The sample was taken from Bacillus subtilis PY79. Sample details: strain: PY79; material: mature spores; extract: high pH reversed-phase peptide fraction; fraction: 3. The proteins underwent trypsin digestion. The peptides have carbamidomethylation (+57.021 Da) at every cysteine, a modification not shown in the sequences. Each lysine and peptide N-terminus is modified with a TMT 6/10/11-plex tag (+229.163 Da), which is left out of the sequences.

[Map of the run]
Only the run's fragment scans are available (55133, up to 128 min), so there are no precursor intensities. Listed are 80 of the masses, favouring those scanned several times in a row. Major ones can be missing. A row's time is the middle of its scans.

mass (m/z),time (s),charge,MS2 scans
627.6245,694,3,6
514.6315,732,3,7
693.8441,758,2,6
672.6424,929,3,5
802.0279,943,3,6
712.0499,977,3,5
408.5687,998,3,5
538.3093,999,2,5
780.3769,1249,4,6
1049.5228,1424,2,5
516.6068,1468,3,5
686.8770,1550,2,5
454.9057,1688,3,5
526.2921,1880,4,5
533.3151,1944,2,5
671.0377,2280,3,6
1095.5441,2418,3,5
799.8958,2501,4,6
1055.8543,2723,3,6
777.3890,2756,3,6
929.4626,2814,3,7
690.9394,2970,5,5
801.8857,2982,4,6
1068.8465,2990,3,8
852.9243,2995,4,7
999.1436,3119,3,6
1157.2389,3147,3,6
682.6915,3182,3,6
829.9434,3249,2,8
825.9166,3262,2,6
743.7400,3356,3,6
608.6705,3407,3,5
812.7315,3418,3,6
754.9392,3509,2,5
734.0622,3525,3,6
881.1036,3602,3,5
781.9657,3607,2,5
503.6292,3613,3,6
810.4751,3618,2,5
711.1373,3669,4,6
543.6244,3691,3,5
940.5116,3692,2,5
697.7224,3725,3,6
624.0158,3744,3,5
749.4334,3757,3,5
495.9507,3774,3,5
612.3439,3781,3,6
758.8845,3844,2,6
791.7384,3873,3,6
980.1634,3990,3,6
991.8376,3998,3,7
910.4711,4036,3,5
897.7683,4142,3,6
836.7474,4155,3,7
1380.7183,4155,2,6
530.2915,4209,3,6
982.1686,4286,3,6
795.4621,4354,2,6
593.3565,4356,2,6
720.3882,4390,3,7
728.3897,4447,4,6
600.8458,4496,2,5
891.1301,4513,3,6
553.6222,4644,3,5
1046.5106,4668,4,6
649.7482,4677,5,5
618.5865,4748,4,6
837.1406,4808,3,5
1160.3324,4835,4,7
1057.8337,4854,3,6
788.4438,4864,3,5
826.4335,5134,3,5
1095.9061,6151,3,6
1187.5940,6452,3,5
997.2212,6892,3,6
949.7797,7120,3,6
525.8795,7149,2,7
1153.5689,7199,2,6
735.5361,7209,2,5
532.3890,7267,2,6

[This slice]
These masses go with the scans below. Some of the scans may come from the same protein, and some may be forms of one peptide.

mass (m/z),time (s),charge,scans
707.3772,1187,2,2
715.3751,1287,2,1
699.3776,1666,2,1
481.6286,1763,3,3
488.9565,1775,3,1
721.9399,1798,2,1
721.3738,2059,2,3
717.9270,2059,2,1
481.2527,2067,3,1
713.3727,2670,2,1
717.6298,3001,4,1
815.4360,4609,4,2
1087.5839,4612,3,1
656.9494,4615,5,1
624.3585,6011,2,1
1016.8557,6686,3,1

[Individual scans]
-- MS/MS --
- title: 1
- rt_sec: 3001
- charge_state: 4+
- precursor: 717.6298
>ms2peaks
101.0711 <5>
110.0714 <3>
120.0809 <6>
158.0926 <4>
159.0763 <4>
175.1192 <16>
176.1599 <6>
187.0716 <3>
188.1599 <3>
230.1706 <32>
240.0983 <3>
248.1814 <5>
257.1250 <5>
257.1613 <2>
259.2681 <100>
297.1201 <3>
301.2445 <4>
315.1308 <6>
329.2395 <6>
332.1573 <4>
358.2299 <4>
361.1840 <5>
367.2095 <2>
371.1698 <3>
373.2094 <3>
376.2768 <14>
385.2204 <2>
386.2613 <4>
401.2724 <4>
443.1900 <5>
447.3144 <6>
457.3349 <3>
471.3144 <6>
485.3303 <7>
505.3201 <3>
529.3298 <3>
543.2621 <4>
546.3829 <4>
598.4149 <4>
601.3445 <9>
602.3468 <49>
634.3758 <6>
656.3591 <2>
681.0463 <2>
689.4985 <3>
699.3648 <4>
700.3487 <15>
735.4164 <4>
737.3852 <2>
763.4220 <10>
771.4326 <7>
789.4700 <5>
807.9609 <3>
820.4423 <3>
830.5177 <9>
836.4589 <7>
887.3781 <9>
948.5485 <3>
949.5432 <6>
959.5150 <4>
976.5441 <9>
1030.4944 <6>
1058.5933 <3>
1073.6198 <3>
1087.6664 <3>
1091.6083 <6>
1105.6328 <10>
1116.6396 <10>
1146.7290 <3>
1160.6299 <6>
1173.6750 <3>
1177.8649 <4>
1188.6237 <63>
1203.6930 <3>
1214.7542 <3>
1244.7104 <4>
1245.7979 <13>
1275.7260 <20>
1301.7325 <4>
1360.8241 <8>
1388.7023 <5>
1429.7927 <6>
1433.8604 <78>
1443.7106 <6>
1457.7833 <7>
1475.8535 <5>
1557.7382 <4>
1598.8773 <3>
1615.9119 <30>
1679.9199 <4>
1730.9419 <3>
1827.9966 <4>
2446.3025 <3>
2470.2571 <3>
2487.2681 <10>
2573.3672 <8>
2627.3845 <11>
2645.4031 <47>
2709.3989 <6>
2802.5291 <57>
Peak identities:
mz,ion
376.2768,y1 +K
447.3144,y2 +A
546.3829,y3 +V
789.4700,y5 +NE
1146.7290,y6 +K
1245.7979,y7 +V
1360.8241,y8 +D
1475.8535,y9 +N[+0.9840]
1679.9199,y11 +GM[+15.9949]
358.2299,b2 +GA
471.3144,b3 +I
634.3758,b4 +Y
763.4220,b5 +E
820.4423,b6 +G
976.5441,b7 +R
1188.6237,b9 +PN[+0.9840]
1615.9119,y11-CH4SO
1730.9419,y12-CH4SO
1827.9966,y13-CH4SO
2446.3025,y18-CH4SO
959.5150,b7-NH3
1443.7106,b12-CH4SO
948.5485,a7
1160.6299,a9
230.1706,intact tag
Leading candidate: GAIYEGRPN[+0.9840]GM[+15.9949]N[+0.9840]DVKNEVAK
Conf.: fairly high
Protein: Bifunctional malic/malolactic enzyme (ytsJ, O34962)

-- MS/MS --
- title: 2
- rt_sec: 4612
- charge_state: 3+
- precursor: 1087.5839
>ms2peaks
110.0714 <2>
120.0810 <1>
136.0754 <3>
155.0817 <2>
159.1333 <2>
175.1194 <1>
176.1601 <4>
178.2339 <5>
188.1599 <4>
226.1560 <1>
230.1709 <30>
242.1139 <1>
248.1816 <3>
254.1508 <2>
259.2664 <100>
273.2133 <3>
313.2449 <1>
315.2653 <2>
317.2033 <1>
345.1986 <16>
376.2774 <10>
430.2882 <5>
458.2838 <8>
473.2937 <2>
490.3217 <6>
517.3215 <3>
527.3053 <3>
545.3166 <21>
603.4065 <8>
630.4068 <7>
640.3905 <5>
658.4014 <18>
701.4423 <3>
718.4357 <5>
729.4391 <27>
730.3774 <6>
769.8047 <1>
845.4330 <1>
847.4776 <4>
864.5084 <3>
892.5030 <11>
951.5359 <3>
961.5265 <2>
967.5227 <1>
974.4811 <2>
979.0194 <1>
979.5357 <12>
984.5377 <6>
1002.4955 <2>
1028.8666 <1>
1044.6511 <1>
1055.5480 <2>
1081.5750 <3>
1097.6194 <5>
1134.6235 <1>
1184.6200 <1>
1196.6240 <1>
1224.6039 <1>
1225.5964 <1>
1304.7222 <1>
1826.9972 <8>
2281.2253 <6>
Peak identities:
mz,ion
376.2774,y1 +K
490.3217,y2 +N
603.4065,y3 +I
718.4357,y4 +D
847.4776,y5 +E
984.5377,y6 +H
1097.6194,y7 +I
1826.9972,y11
345.1986,b1 +D
458.2838,b2 +L
545.3166,b3 +S
658.4014,b4 +L
729.4391,b5 +A
892.5030,b6 +Y
979.5357,b7 +S
1081.5750,b16(2+)
473.2937,y2-NH3
527.3053,b3-H2O
640.3905,b4-H2O
961.5265,b7-H2O
317.2033,a1
430.2882,a2
517.3215,a3
630.4068,a4
701.4423,a5
864.5084,a6
951.5359,a7
155.0817,internal PG
242.1139,internal SPG
254.1508,internal PGV
730.3774,internal PCKD
110.0714,imm H
136.0754,imm Y
230.1709,intact tag
Leading candidate: DLSLAYSPGVAEPCKDIHEDINK as its M+2 isotope
Conf.: high
Protein: Bifunctional malic/malolactic enzyme (ytsJ, O34962)

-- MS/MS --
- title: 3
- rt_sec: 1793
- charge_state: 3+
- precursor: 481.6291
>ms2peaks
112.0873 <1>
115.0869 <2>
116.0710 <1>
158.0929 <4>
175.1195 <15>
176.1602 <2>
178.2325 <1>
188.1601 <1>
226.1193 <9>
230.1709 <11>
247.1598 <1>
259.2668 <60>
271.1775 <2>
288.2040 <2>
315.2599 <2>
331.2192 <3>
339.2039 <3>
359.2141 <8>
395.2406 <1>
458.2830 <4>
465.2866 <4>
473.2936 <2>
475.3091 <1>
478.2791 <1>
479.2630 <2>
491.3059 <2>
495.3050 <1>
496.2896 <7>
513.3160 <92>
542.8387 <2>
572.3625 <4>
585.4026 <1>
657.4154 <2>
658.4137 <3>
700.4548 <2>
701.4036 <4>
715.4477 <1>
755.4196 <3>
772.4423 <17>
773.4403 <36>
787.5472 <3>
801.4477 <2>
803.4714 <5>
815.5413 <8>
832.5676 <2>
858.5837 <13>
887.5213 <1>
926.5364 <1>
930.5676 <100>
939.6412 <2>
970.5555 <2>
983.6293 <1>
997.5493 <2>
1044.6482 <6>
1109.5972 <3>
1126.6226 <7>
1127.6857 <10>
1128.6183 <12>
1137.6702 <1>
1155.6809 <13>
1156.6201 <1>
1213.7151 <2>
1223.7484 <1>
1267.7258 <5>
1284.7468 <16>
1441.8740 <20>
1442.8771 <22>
Peak identities:
mz,ion
175.1195,y1 +R
288.2040,y2 +L
513.3160,y4 +PQ
542.8387,y7(2+) +VKD
359.2141,b1 +E
458.2830,b2 +V
815.5413,b3 +K
930.5676,b4 +D
1155.6809,b6 +PQ
158.0929,y1-NH3
271.1775,y2-NH3
495.3050,y4-H2O
496.2896,y4-NH3
1137.6702,b6-H2O
331.2192,a1
787.5472,a3
1127.6857,a6
1442.8771,p
226.1193,internal PQ
339.2039,internal PQL
473.2936,internal KD
572.3625,internal VKD
112.0873,imm R-NH3
230.1709,intact tag
Leading candidate: EVKDPQLR
Conf.: high
Protein: Spore coat protein F (cotF, P23261)

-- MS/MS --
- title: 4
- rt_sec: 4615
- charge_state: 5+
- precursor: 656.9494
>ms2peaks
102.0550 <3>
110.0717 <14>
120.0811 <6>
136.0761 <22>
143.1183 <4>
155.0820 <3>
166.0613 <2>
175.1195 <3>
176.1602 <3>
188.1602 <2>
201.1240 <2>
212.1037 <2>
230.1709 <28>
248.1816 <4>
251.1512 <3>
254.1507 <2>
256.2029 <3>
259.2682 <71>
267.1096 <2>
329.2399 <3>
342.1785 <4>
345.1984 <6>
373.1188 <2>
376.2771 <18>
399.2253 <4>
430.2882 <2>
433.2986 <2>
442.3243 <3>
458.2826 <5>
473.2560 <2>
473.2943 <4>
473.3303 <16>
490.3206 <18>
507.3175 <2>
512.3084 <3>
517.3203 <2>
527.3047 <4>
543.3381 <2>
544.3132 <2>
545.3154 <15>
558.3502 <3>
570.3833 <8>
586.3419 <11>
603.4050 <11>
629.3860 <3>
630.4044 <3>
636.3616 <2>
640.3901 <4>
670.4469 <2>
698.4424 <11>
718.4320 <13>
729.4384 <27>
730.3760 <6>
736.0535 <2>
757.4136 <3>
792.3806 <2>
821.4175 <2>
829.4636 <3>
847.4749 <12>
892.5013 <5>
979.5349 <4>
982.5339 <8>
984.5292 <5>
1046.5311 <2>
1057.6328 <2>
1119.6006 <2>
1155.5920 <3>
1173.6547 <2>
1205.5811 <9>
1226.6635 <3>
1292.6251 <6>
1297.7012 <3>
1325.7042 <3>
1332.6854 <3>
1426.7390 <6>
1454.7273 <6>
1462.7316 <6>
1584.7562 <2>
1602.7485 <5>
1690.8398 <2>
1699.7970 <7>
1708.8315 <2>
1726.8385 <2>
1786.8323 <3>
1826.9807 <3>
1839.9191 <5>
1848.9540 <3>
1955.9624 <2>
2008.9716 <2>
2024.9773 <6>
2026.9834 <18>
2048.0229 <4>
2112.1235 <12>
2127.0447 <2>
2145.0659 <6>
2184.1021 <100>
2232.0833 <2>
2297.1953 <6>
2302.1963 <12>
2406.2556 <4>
Peak identities: no assignments
Leading candidate: no confident match

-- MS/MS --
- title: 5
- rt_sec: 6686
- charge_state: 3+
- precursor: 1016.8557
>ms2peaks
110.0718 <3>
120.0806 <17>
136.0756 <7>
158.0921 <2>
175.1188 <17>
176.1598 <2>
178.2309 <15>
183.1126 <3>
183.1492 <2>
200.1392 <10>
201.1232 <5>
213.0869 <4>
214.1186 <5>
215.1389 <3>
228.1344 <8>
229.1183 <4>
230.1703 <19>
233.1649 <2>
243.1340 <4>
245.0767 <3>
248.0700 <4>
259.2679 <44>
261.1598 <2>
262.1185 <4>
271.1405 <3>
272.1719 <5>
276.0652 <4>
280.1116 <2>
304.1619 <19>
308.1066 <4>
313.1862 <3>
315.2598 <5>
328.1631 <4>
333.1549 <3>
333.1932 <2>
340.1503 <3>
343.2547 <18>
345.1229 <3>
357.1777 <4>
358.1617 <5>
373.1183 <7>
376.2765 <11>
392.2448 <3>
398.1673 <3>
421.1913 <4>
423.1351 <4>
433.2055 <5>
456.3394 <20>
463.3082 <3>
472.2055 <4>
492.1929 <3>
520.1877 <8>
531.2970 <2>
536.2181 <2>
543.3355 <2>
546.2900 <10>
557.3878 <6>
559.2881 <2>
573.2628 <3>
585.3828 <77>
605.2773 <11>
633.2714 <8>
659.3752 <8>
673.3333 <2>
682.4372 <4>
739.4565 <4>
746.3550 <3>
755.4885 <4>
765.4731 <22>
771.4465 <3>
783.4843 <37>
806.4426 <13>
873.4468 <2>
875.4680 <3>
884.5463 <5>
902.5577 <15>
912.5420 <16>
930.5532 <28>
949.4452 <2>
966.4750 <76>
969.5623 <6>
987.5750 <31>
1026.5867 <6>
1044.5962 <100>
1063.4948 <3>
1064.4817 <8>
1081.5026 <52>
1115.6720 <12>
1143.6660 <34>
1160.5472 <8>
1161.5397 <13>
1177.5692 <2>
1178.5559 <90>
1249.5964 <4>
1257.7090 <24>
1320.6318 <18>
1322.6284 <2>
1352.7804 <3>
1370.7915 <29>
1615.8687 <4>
Peak identities:
mz,ion
175.1188,y1 +R
304.1619,y2 +E
433.2055,y3 +E
546.2900,y4 +I
659.3752,y5 +I
806.4426,y6 +F
966.4750,y7 +C
1081.5026,y8 +N[+0.9840]
1178.5559,y9 +P
1249.5964,y10 +A
1320.6318,y11 +A
343.2547,b1 +L
456.3394,b2 +L
585.3828,b3 +E
682.4372,b4 +P
783.4843,b5 +T
930.5532,b6 +F
987.5750,b7 +G
1044.5962,b8 +G
1143.6660,b9 +V
1257.7090,b10 +N
1370.7915,b11 +L
158.0921,y1-NH3
949.4452,y7-NH3
1063.4948,y8-H2O
1064.4817,y8-NH3
1160.5472,y9-H2O
765.4731,b5-H2O
912.5420,b6-H2O
969.5623,b7-H2O
1026.5867,b8-H2O
1352.7804,b11-H2O
315.2598,a1
557.3878,a3
755.4885,a5
902.5577,a6
1115.6720,a9
200.1392,internal NL-CO
201.1232,internal DI-CO
213.0869,internal PN[+0.9840]
214.1186,internal VN
215.1389,internal LE-CO
228.1344,internal NL
229.1183,internal DI
233.1649,internal FI-CO
243.1340,internal LE
245.0767,internal ED
248.0700,internal N[+0.9840]C-CO
261.1598,internal FI
262.1185,internal FGG
271.1405,internal GVN
276.0652,internal N[+0.9840]C
280.1116,internal CF-CO
308.1066,internal CF
328.1631,internal GGVN
340.1503,internal LED-H2O
357.1777,internal NLE
358.1617,internal LED
373.1183,internal PN[+0.9840]C
421.1913,internal CFI
423.1351,internal N[+0.9840]CF
472.2055,internal NLED
520.1877,internal PN[+0.9840]CF
536.2181,internal N[+0.9840]CFI
559.2881,internal PTFGGV
633.2714,internal PN[+0.9840]CFI
746.3550,internal PN[+0.9840]CFII
120.0806,imm F
230.1703,intact tag
Leading candidate: LLEPTFGGVNLEDIAAPN[+0.9840]CFIIEER as its M+1 isotope
Conf.: fairly high
Protein: Bifunctional malic/malolactic enzyme (ytsJ, O34962)

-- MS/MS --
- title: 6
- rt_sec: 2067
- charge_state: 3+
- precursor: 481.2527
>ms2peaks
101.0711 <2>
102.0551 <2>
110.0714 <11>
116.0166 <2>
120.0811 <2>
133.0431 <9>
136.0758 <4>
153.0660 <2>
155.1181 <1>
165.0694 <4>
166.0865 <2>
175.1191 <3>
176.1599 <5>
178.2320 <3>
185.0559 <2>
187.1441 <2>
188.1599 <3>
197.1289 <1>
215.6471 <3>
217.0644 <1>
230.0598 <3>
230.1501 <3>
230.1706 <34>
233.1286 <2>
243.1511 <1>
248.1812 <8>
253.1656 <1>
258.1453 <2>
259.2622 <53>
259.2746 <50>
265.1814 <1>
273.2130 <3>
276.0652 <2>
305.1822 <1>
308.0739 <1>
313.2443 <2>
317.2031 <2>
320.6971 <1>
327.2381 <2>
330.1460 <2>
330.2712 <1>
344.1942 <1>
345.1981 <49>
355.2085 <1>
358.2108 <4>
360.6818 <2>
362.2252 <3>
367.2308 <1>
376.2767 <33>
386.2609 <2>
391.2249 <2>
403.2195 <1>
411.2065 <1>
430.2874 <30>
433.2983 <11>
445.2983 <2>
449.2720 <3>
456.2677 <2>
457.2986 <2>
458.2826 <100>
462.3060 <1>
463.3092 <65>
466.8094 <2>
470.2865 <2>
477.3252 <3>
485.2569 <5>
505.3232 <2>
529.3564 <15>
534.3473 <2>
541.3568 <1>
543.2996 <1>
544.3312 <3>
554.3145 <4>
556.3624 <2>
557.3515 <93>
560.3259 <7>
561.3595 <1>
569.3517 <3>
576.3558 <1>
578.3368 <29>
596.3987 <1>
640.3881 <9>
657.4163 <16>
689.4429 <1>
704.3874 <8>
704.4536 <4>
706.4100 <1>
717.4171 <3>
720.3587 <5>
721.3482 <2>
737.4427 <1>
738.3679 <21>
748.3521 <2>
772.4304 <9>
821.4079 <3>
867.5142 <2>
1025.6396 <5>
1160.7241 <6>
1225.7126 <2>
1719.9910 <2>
Peak identities:
mz,ion
376.2767,y1 +K
463.3092,y2 +S
578.3368,y3 +D
738.3679,y4 +C
345.1981,b1 +D
458.2826,b2 +I
557.3515,b3 +V
704.3874,b4 +M[+15.9949]
445.2983,y2-H2O
560.3259,y3-H2O
720.3587,y4-H2O
721.3482,y4-NH3
360.6818,y4-H2O(2+)
821.4079,y5-CH4SO
640.3881,b4-CH4SO
317.2031,a1
430.2874,a2
529.3564,a3
276.0652,internal CD
308.0739,internal M[+15.9949]C
133.0431,imm C(cam)
230.1706,intact tag
Leading candidate: DIVM[+15.9949]CDSK
Conf.: high
Protein: Bifunctional malic/malolactic enzyme (ytsJ, O34962)

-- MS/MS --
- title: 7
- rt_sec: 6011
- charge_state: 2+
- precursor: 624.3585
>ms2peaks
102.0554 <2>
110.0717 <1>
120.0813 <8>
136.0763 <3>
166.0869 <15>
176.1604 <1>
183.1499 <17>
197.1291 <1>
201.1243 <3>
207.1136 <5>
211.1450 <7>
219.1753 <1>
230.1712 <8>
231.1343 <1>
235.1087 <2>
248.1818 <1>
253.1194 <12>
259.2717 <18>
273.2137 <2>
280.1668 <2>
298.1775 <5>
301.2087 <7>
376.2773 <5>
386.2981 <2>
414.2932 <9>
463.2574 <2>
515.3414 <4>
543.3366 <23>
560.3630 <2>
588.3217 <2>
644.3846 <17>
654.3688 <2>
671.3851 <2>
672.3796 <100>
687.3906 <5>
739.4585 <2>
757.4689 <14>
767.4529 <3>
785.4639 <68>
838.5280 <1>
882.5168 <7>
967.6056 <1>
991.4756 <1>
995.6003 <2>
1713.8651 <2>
Peak identities:
mz,ion
166.0869,y1 +F
253.1194,y2 +S
463.2574,y4 +PI
301.2087,b1 +A
414.2932,b2 +L
543.3366,b3 +E
672.3796,b4 +E
785.4639,b5 +L
882.5168,b6 +P
995.6003,b7 +I
235.1087,y2-H2O
654.3688,b4-H2O
767.4529,b5-H2O
273.2137,a1
386.2981,a2
515.3414,a3
644.3846,a4
757.4689,a5
967.6056,a7
183.1499,internal LP-CO
201.1243,internal IS
211.1450,internal LP
280.1668,internal PIS-H2O
298.1775,internal PIS
102.0554,imm E
120.0813,imm F
230.1712,intact tag
Leading candidate: ALEELPISF
Conf.: low
Next best: ALEELPLSF (low)
These differ only by I and L, which have the same mass.
Protein: Cytochrome P450 (cypA, O08469)

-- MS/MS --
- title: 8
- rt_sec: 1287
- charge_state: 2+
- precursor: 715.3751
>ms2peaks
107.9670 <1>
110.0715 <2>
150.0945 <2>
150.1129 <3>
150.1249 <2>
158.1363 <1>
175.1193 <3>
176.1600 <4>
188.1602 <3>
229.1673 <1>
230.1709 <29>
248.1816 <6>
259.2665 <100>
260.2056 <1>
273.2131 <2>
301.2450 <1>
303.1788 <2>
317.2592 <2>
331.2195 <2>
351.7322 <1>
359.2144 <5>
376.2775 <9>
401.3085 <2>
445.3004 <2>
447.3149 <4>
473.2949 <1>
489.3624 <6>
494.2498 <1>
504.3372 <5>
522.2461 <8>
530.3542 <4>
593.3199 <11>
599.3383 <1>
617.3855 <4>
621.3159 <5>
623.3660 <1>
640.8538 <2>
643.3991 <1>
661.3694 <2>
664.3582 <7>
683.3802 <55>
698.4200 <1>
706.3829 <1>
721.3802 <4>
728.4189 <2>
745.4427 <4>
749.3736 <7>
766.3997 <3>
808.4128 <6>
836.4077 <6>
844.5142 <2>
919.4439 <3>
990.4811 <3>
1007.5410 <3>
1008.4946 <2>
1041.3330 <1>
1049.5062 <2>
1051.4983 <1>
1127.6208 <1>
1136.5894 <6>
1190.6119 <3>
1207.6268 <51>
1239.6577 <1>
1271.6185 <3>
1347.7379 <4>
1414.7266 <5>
Peak identities:
mz,ion
376.2775,y1 +K
447.3149,y2 +A
359.2144,b1 +E
522.2461,b2 +M[+31.9898]
621.3159,b3 +V
749.3736,b4 +Q
836.4077,b5 +S
530.3542,y3-CH4SO
617.3855,y4-CH4SO
664.3582,y4-NH3
745.4427,y5-CH4SO
844.5142,y6-CH4SO
1007.5410,y7-CH4SO
919.4439,b6-CH4SO
990.4811,b7-CH4SO
331.2195,a1
494.2498,a2
593.3199,a3
721.3802,a4
808.4128,a5
683.3802,p-CH4SO(2+)
230.1709,intact tag
Leading candidate: EM[+31.9898]VQSM[+15.9949]AK
Conf.: fairly high
Protein: Bifunctional malic/malolactic enzyme (ytsJ, O34962)

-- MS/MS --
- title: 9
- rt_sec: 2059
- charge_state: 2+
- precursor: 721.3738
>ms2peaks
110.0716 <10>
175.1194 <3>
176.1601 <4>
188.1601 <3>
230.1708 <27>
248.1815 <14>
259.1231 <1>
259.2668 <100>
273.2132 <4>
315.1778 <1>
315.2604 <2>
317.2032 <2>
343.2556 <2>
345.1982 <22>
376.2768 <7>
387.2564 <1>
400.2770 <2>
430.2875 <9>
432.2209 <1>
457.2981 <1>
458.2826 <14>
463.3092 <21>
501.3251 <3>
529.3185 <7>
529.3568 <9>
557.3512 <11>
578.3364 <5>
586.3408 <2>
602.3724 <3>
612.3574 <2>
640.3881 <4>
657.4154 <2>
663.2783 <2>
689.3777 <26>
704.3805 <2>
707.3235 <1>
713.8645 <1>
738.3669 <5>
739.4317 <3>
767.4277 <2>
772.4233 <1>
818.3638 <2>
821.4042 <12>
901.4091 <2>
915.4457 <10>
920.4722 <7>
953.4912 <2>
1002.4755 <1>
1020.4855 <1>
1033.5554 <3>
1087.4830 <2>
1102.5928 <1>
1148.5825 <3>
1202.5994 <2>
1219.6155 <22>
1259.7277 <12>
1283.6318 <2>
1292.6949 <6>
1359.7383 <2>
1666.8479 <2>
The same neutral mass as scan 6, at another charge and at about the same time. The peaks in common include scan 6's b1, b2, b3, b4, y1, y2, y3 and y4.
Peak identities:
mz,ion
376.2768,y1 +K
463.3092,y2 +S
578.3364,y3 +D
738.3669,y4 +C
345.1982,b1 +D
458.2826,b2 +I
557.3512,b3 +V
704.3805,b4 +M[+15.9949]
821.4042,y5-CH4SO
920.4722,y6-CH4SO
1033.5554,y7-CH4SO
640.3881,b4-CH4SO
915.4457,b6-CH4SO
1002.4755,b7-CH4SO
317.2032,a1
430.2875,a2
529.3568,a3
689.3777,p-CH4SO(2+)
230.1708,intact tag
Leading candidate: DIVM[+15.9949]CDSK
Conf.: high
Protein: Bifunctional malic/malolactic enzyme (ytsJ, O34962)

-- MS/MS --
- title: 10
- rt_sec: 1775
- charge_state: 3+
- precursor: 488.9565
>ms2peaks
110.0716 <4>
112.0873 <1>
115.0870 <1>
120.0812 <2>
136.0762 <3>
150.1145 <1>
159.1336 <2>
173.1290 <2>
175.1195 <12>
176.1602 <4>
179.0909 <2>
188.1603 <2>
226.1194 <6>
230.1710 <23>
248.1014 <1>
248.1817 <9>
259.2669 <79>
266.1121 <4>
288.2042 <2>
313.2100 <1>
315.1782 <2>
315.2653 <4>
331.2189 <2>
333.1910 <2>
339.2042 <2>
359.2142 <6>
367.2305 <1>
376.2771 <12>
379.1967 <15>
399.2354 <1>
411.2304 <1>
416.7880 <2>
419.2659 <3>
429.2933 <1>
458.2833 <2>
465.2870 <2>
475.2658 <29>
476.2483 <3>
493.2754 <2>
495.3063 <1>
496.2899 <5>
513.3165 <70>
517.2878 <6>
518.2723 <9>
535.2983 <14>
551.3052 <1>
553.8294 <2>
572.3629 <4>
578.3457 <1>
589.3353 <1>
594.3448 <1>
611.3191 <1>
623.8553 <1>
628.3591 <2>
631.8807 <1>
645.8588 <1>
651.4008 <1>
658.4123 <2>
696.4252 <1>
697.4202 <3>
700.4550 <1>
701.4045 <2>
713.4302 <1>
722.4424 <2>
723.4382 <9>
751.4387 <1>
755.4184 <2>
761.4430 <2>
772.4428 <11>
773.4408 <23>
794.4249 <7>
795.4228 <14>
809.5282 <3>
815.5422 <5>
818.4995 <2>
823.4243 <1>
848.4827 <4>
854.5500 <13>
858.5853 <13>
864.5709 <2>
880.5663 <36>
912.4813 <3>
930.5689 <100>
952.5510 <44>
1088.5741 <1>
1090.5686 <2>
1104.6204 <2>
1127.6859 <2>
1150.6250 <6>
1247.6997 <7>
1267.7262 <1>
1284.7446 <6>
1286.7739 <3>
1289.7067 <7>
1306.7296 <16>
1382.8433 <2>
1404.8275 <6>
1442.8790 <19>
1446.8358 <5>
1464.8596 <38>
Compared with scan 3, this peptide measures about 21.98 Da heavier. The peaks in common include scan 3's b1, b2, b3, y1, y2 and y4. Shifted by that mass, divided by the ion's charge: scan 3's b4 to 952.5510, y7(2+) to 553.8294.
Peak identities:
mz,ion
175.1195,y1 +R
288.2042,y2 +L
513.3165,y4 +PQ
553.8294,y7(2+) +VKD[+21.9819]
359.2142,b1 +E
458.2833,b2 +V
815.5422,b3 +K
952.5510,b4 +D[+21.9819]
589.3353,b6(2+) +PQ
399.2354,y3-NH3
495.3063,y4-H2O
496.2899,y4-NH3
331.2189,a1
1464.8596,p
112.0873,imm R-NH3
230.1710,intact tag
Leading candidate: EVKDPQLR with a sodium ion in place of a proton (+21.982 Da) (unlocalised)
Conf.: fairly high
Protein: Spore coat protein F (cotF, P23261)

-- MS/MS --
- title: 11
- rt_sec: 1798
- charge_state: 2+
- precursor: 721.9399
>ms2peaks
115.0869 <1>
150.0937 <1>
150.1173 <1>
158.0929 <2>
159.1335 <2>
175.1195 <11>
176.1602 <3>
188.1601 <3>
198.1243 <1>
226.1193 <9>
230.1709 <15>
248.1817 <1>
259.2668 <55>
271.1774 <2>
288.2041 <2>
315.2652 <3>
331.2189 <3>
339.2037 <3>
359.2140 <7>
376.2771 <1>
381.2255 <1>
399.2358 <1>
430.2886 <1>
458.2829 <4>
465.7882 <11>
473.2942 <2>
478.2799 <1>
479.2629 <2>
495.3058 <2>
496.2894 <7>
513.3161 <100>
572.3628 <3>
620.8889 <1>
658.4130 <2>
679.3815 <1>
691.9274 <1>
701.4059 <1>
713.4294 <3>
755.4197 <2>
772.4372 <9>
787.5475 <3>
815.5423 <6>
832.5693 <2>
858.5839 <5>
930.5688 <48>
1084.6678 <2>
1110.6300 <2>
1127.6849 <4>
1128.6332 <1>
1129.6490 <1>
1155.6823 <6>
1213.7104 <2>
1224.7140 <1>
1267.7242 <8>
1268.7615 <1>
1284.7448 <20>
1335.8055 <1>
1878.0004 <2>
The same neutral mass as scan 3, at another charge and at about the same time. The peaks in common include that scan's b1, b2, b3, b4, b6, y1, y2 and y4.
Peak identities:
mz,ion
175.1195,y1 +R
288.2041,y2 +L
513.3161,y4 +PQ
1084.6678,y7 +VKD
359.2140,b1 +E
458.2829,b2 +V
815.5423,b3 +K
930.5688,b4 +D
465.7882,b4(2+)
1155.6823,b6 +PQ
1268.7615,b7 +L
158.0929,y1-NH3
271.1774,y2-NH3
399.2358,y3-NH3
495.3058,y4-H2O
496.2894,y4-NH3
331.2189,a1
430.2886,a2
787.5475,a3
1127.6849,a6
713.4294,p-NH3(2+)
198.1243,internal PQ-CO
226.1193,internal PQ
339.2037,internal PQL
473.2942,internal KD
572.3628,internal VKD
230.1709,intact tag
Leading candidate: EVKDPQLR
Conf.: high
Protein: Spore coat protein F (cotF, P23261)

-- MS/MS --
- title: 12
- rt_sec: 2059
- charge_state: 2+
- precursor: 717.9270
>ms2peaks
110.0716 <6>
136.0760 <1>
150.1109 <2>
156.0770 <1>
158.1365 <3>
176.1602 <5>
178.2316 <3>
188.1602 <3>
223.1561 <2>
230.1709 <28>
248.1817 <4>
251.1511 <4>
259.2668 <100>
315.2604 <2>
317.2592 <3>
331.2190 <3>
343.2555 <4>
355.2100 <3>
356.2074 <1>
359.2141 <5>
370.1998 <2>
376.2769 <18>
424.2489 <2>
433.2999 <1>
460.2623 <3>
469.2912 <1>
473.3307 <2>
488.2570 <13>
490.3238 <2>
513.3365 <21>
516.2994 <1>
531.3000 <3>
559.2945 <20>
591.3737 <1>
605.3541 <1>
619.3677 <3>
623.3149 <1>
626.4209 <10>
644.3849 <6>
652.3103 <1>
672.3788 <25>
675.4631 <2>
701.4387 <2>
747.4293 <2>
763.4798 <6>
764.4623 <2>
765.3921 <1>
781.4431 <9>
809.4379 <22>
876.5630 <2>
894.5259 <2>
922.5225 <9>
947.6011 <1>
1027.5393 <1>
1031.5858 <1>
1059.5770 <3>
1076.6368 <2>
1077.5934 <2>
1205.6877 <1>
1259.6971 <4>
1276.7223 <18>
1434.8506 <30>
Peak identities:
mz,ion
376.2769,y1 +K
513.3365,y2 +H
626.4209,y3 +L
763.4798,y4 +H
876.5630,y5 +L
947.6011,y6 +A
1076.6368,y7 +E
359.2141,b1 +E
488.2570,b2 +E
559.2945,b3 +A
672.3788,b4 +L
809.4379,b5 +H
922.5225,b6 +L
1059.5770,b7 +H
331.2190,a1
460.2623,a2
531.3000,a3
644.3849,a4
781.4431,a5
894.5259,a6
1031.5858,a7
1434.8506,p
110.0716,imm H
230.1709,intact tag
Leading candidate: EEALHLHK
Conf.: high
Protein: Bifunctional malic/malolactic enzyme (ytsJ, O34962)

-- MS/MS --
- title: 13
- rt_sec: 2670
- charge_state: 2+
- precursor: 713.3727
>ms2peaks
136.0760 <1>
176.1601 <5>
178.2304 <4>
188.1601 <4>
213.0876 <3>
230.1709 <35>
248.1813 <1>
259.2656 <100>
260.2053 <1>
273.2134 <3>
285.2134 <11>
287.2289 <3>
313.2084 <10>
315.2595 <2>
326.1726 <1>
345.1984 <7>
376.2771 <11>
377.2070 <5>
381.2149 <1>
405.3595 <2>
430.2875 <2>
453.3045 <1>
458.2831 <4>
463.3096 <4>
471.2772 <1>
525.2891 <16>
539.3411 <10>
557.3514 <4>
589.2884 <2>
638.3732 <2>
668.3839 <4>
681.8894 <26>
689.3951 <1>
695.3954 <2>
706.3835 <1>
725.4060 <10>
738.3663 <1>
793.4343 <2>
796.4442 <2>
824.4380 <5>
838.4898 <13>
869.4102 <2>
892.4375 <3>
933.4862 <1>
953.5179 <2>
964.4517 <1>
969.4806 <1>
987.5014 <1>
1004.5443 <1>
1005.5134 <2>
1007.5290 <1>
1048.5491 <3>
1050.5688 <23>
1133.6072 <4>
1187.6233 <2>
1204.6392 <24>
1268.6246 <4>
Relative to scan 9, this peptide measures about 16.00 Da lighter. Recurring here: that scan's b1, b2, b3, y1, y2 and y4.
Peak identities:
mz,ion
376.2771,y1 +K
463.3096,y2 +S
738.3663,y4 +CD
869.4102,y5 +M
345.1984,b1 +D
458.2831,b2 +I
557.3514,b3 +V
539.3411,b3-H2O
430.2875,a2
230.1709,intact tag
Leading candidate: DIVMCDSK
Conf.: fairly high
Protein: Bifunctional malic/malolactic enzyme (ytsJ, O34962)
Probably mixed in: M[+15.9949]PDIGEYK, 2+, precursor 713.88. Ions: b3 589.2884, y3 668.3839, y4 725.4060, y5 838.4898, y6 953.5179, y7 1050.5688

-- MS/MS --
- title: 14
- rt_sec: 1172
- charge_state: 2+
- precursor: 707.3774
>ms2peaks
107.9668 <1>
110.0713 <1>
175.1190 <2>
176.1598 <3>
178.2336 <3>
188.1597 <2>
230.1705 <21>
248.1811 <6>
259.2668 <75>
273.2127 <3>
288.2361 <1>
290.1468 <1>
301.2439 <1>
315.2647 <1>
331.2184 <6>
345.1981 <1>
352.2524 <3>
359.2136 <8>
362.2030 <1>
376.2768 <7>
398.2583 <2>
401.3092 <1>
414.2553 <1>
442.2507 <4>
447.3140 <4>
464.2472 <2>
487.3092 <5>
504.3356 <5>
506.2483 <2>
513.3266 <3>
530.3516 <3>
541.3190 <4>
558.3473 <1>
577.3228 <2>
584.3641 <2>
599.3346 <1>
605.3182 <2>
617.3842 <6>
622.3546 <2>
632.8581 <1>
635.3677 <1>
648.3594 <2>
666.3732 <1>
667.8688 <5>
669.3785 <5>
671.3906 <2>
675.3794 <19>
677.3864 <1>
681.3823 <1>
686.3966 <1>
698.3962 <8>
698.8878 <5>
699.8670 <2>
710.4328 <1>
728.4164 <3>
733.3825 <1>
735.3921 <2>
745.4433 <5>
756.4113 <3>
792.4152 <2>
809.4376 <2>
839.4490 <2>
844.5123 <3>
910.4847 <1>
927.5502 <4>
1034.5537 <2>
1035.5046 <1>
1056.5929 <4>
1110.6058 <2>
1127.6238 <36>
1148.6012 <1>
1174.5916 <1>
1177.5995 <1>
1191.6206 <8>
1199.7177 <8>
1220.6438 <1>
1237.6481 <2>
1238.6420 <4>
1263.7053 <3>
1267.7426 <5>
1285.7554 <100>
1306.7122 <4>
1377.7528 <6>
Compared with scan 8, this peptide measures about 16.00 Da lighter. Shared peaks include that scan's b1, y1 and y2. Shifted by that mass: scan 8's b2 to 506.2483, b3 to 605.3182, b4 to 733.3825.
Peak identities:
mz,ion
376.2768,y1 +K
447.3140,y2 +A
681.3823,y4 +SM[+15.9949]
809.4376,y5 +Q
359.2136,b1 +E
506.2483,b2 +M[+15.9949]
605.3182,b3 +V
733.3825,b4 +Q
530.3516,y3-CH4SO
617.3842,y4-CH4SO
745.4433,y5-CH4SO
792.4152,y5-NH3
844.5123,y6-CH4SO
442.2507,b2-CH4SO
541.3190,b3-CH4SO
669.3785,b4-CH4SO
756.4113,b5-CH4SO
331.2184,a1
577.3228,a3
675.3794,p-CH4SO(2+)
230.1705,intact tag
Leading candidate: EM[+15.9949]VQSM[+15.9949]AK
Conf.: fairly high
Protein: Bifunctional malic/malolactic enzyme (ytsJ, O34962)

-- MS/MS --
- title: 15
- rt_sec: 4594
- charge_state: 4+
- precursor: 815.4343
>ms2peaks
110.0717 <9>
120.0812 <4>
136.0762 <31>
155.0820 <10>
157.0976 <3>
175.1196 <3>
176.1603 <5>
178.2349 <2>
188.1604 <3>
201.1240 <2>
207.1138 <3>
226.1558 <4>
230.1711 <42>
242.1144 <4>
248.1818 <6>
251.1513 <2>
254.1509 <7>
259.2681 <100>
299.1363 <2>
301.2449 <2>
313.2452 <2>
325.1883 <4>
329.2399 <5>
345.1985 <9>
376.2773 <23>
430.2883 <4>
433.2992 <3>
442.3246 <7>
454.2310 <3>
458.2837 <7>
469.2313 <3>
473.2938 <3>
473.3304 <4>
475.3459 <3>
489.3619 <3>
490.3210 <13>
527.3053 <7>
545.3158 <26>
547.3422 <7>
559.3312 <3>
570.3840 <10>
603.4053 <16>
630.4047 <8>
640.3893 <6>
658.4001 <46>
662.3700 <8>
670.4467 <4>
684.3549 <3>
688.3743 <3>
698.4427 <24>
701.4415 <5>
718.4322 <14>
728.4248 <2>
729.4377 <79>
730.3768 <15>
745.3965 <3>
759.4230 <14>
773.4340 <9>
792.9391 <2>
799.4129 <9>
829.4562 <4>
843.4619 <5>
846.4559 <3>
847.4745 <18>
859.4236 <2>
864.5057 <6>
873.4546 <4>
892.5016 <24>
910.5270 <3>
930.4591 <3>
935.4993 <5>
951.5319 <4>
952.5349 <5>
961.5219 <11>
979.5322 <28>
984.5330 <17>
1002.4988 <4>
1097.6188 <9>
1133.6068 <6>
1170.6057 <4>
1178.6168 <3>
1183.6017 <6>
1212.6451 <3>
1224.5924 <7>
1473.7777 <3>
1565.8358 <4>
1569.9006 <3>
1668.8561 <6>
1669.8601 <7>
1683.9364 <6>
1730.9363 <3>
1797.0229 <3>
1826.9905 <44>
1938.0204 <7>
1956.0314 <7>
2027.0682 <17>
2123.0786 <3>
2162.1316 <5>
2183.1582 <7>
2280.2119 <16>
Peak identities:
mz,ion
376.2773,y1 +K
490.3210,y2 +N
603.4053,y3 +I
718.4322,y4 +D
847.4745,y5 +E
984.5330,y6 +H
1097.6188,y7 +I
1212.6451,y8 +D
1569.9006,y9 +K
1826.9905,y11 +PC
1956.0314,y12 +E
2027.0682,y13 +A
2183.1582,y15 +GV
2280.2119,y16 +P
345.1985,b1 +D
458.2837,b2 +L
545.3158,b3 +S
658.4001,b4 +L
729.4377,b5 +A
892.5016,b6 +Y
979.5322,b7 +S
1133.6068,b9 +PG
2162.1316,b16
473.2938,y2-NH3
1938.0204,y12-H2O
527.3053,b3-H2O
640.3893,b4-H2O
961.5219,b7-H2O
430.2883,a2
630.4047,a4
701.4415,a5
864.5057,a6
951.5319,a7
155.0820,internal PG
157.0976,internal GV
201.1240,internal LS
242.1144,internal SPG
251.1513,internal IH
254.1509,internal PGV
325.1883,internal PGVA
454.2310,internal PGVAE
730.3768,internal PCKD
843.4619,internal PCKDI
110.0717,imm H
136.0762,imm Y
230.1711,intact tag
952.5349,a7 M+1
Leading candidate: DLSLAYSPGVAEPCKDIHEDINK
Conf.: high
Protein: Bifunctional malic/malolactic enzyme (ytsJ, O34962)

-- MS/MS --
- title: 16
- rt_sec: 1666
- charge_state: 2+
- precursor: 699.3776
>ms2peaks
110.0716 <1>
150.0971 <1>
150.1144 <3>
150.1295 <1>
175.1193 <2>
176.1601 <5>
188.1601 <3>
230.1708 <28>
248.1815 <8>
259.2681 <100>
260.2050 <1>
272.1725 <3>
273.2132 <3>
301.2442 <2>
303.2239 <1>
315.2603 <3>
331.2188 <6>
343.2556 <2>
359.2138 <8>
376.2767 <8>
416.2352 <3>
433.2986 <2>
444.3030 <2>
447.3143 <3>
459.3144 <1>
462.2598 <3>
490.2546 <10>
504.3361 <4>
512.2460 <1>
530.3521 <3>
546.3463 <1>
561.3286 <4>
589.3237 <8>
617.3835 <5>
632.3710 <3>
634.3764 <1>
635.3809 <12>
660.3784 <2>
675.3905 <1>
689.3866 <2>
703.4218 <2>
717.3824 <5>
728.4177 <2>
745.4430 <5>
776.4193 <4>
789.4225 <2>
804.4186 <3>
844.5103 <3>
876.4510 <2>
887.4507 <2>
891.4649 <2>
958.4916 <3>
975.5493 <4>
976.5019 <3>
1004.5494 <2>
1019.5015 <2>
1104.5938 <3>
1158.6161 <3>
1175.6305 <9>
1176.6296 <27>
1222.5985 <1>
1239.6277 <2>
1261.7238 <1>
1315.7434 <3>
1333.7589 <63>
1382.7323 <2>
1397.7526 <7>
Relative to scan 14, this peptide measures about 16.00 Da lighter. The peaks in common include scan 14's b1, y1 and y2. Shifted by that mass: that scan's b2 to 490.2546, b3 to 589.3237, b4 to 717.3824.
Peak identities:
mz,ion
376.2767,y1 +K
447.3143,y2 +A
359.2138,b1 +E
490.2546,b2 +M
589.3237,b3 +V
717.3824,b4 +Q
804.4186,b5 +S
530.3521,y3-CH4SO
617.3835,y4-CH4SO
745.4430,y5-CH4SO
844.5103,y6-CH4SO
975.5493,y7-CH4SO
887.4507,b6-CH4SO
958.4916,b7-CH4SO
331.2188,a1
462.2598,a2
561.3286,a3
689.3866,a4
776.4193,a5
1397.7526,p
230.1708,intact tag
Leading candidate: EMVQSM[+15.9949]AK
Conf.: fairly high
Protein: Bifunctional malic/malolactic enzyme (ytsJ, O34962)

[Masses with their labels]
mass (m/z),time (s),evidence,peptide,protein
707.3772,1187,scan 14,EM[+15.9949]VQSM[+15.9949]AK,ytsJ
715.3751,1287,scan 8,EM[+31.9898]VQSM[+15.9949]AK,ytsJ
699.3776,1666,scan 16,EMVQSM[+15.9949]AK,ytsJ
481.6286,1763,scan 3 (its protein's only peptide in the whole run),EVKDPQLR,cotF (rests on one peptide)
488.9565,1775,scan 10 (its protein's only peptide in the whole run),"EVKDPQLR and a sodium ion in place of a proton (+21.982 Da), position not fixed by the fragments",cotF (rests on one peptide)
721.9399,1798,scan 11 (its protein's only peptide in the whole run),EVKDPQLR,cotF (rests on one peptide)
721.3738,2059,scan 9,DIVM[+15.9949]CDSK,ytsJ
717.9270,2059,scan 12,EEALHLHK,ytsJ
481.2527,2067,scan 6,DIVM[+15.9949]CDSK,ytsJ
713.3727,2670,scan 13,DIVMCDSK,ytsJ
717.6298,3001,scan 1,GAIYEGRPN[+0.9840]GM[+15.9949]N[+0.9840]DVKNEVAK,ytsJ
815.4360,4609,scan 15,DLSLAYSPGVAEPCKDIHEDINK,ytsJ
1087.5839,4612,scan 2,DLSLAYSPGVAEPCKDIHEDINK as its M+2 isotope,ytsJ
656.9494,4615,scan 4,unlabelled,-
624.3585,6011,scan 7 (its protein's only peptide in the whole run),ALEELPISF (I or L uncertain),cypA (rests on one peptide)
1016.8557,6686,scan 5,LLEPTFGGVNLEDIAAPN[+0.9840]CFIIEER as its M+1 isotope,ytsJ

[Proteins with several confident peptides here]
- Scans 1, 2, 5, 6, 8, 9, 12, 13, 14, 15 and 16: 6 peptides of Bifunctional malic/malolactic enzyme (ytsJ, O34962). These scans cover residues 5-12, 31-53, 122-146, 210-237 and 270-277 of its 410 residues.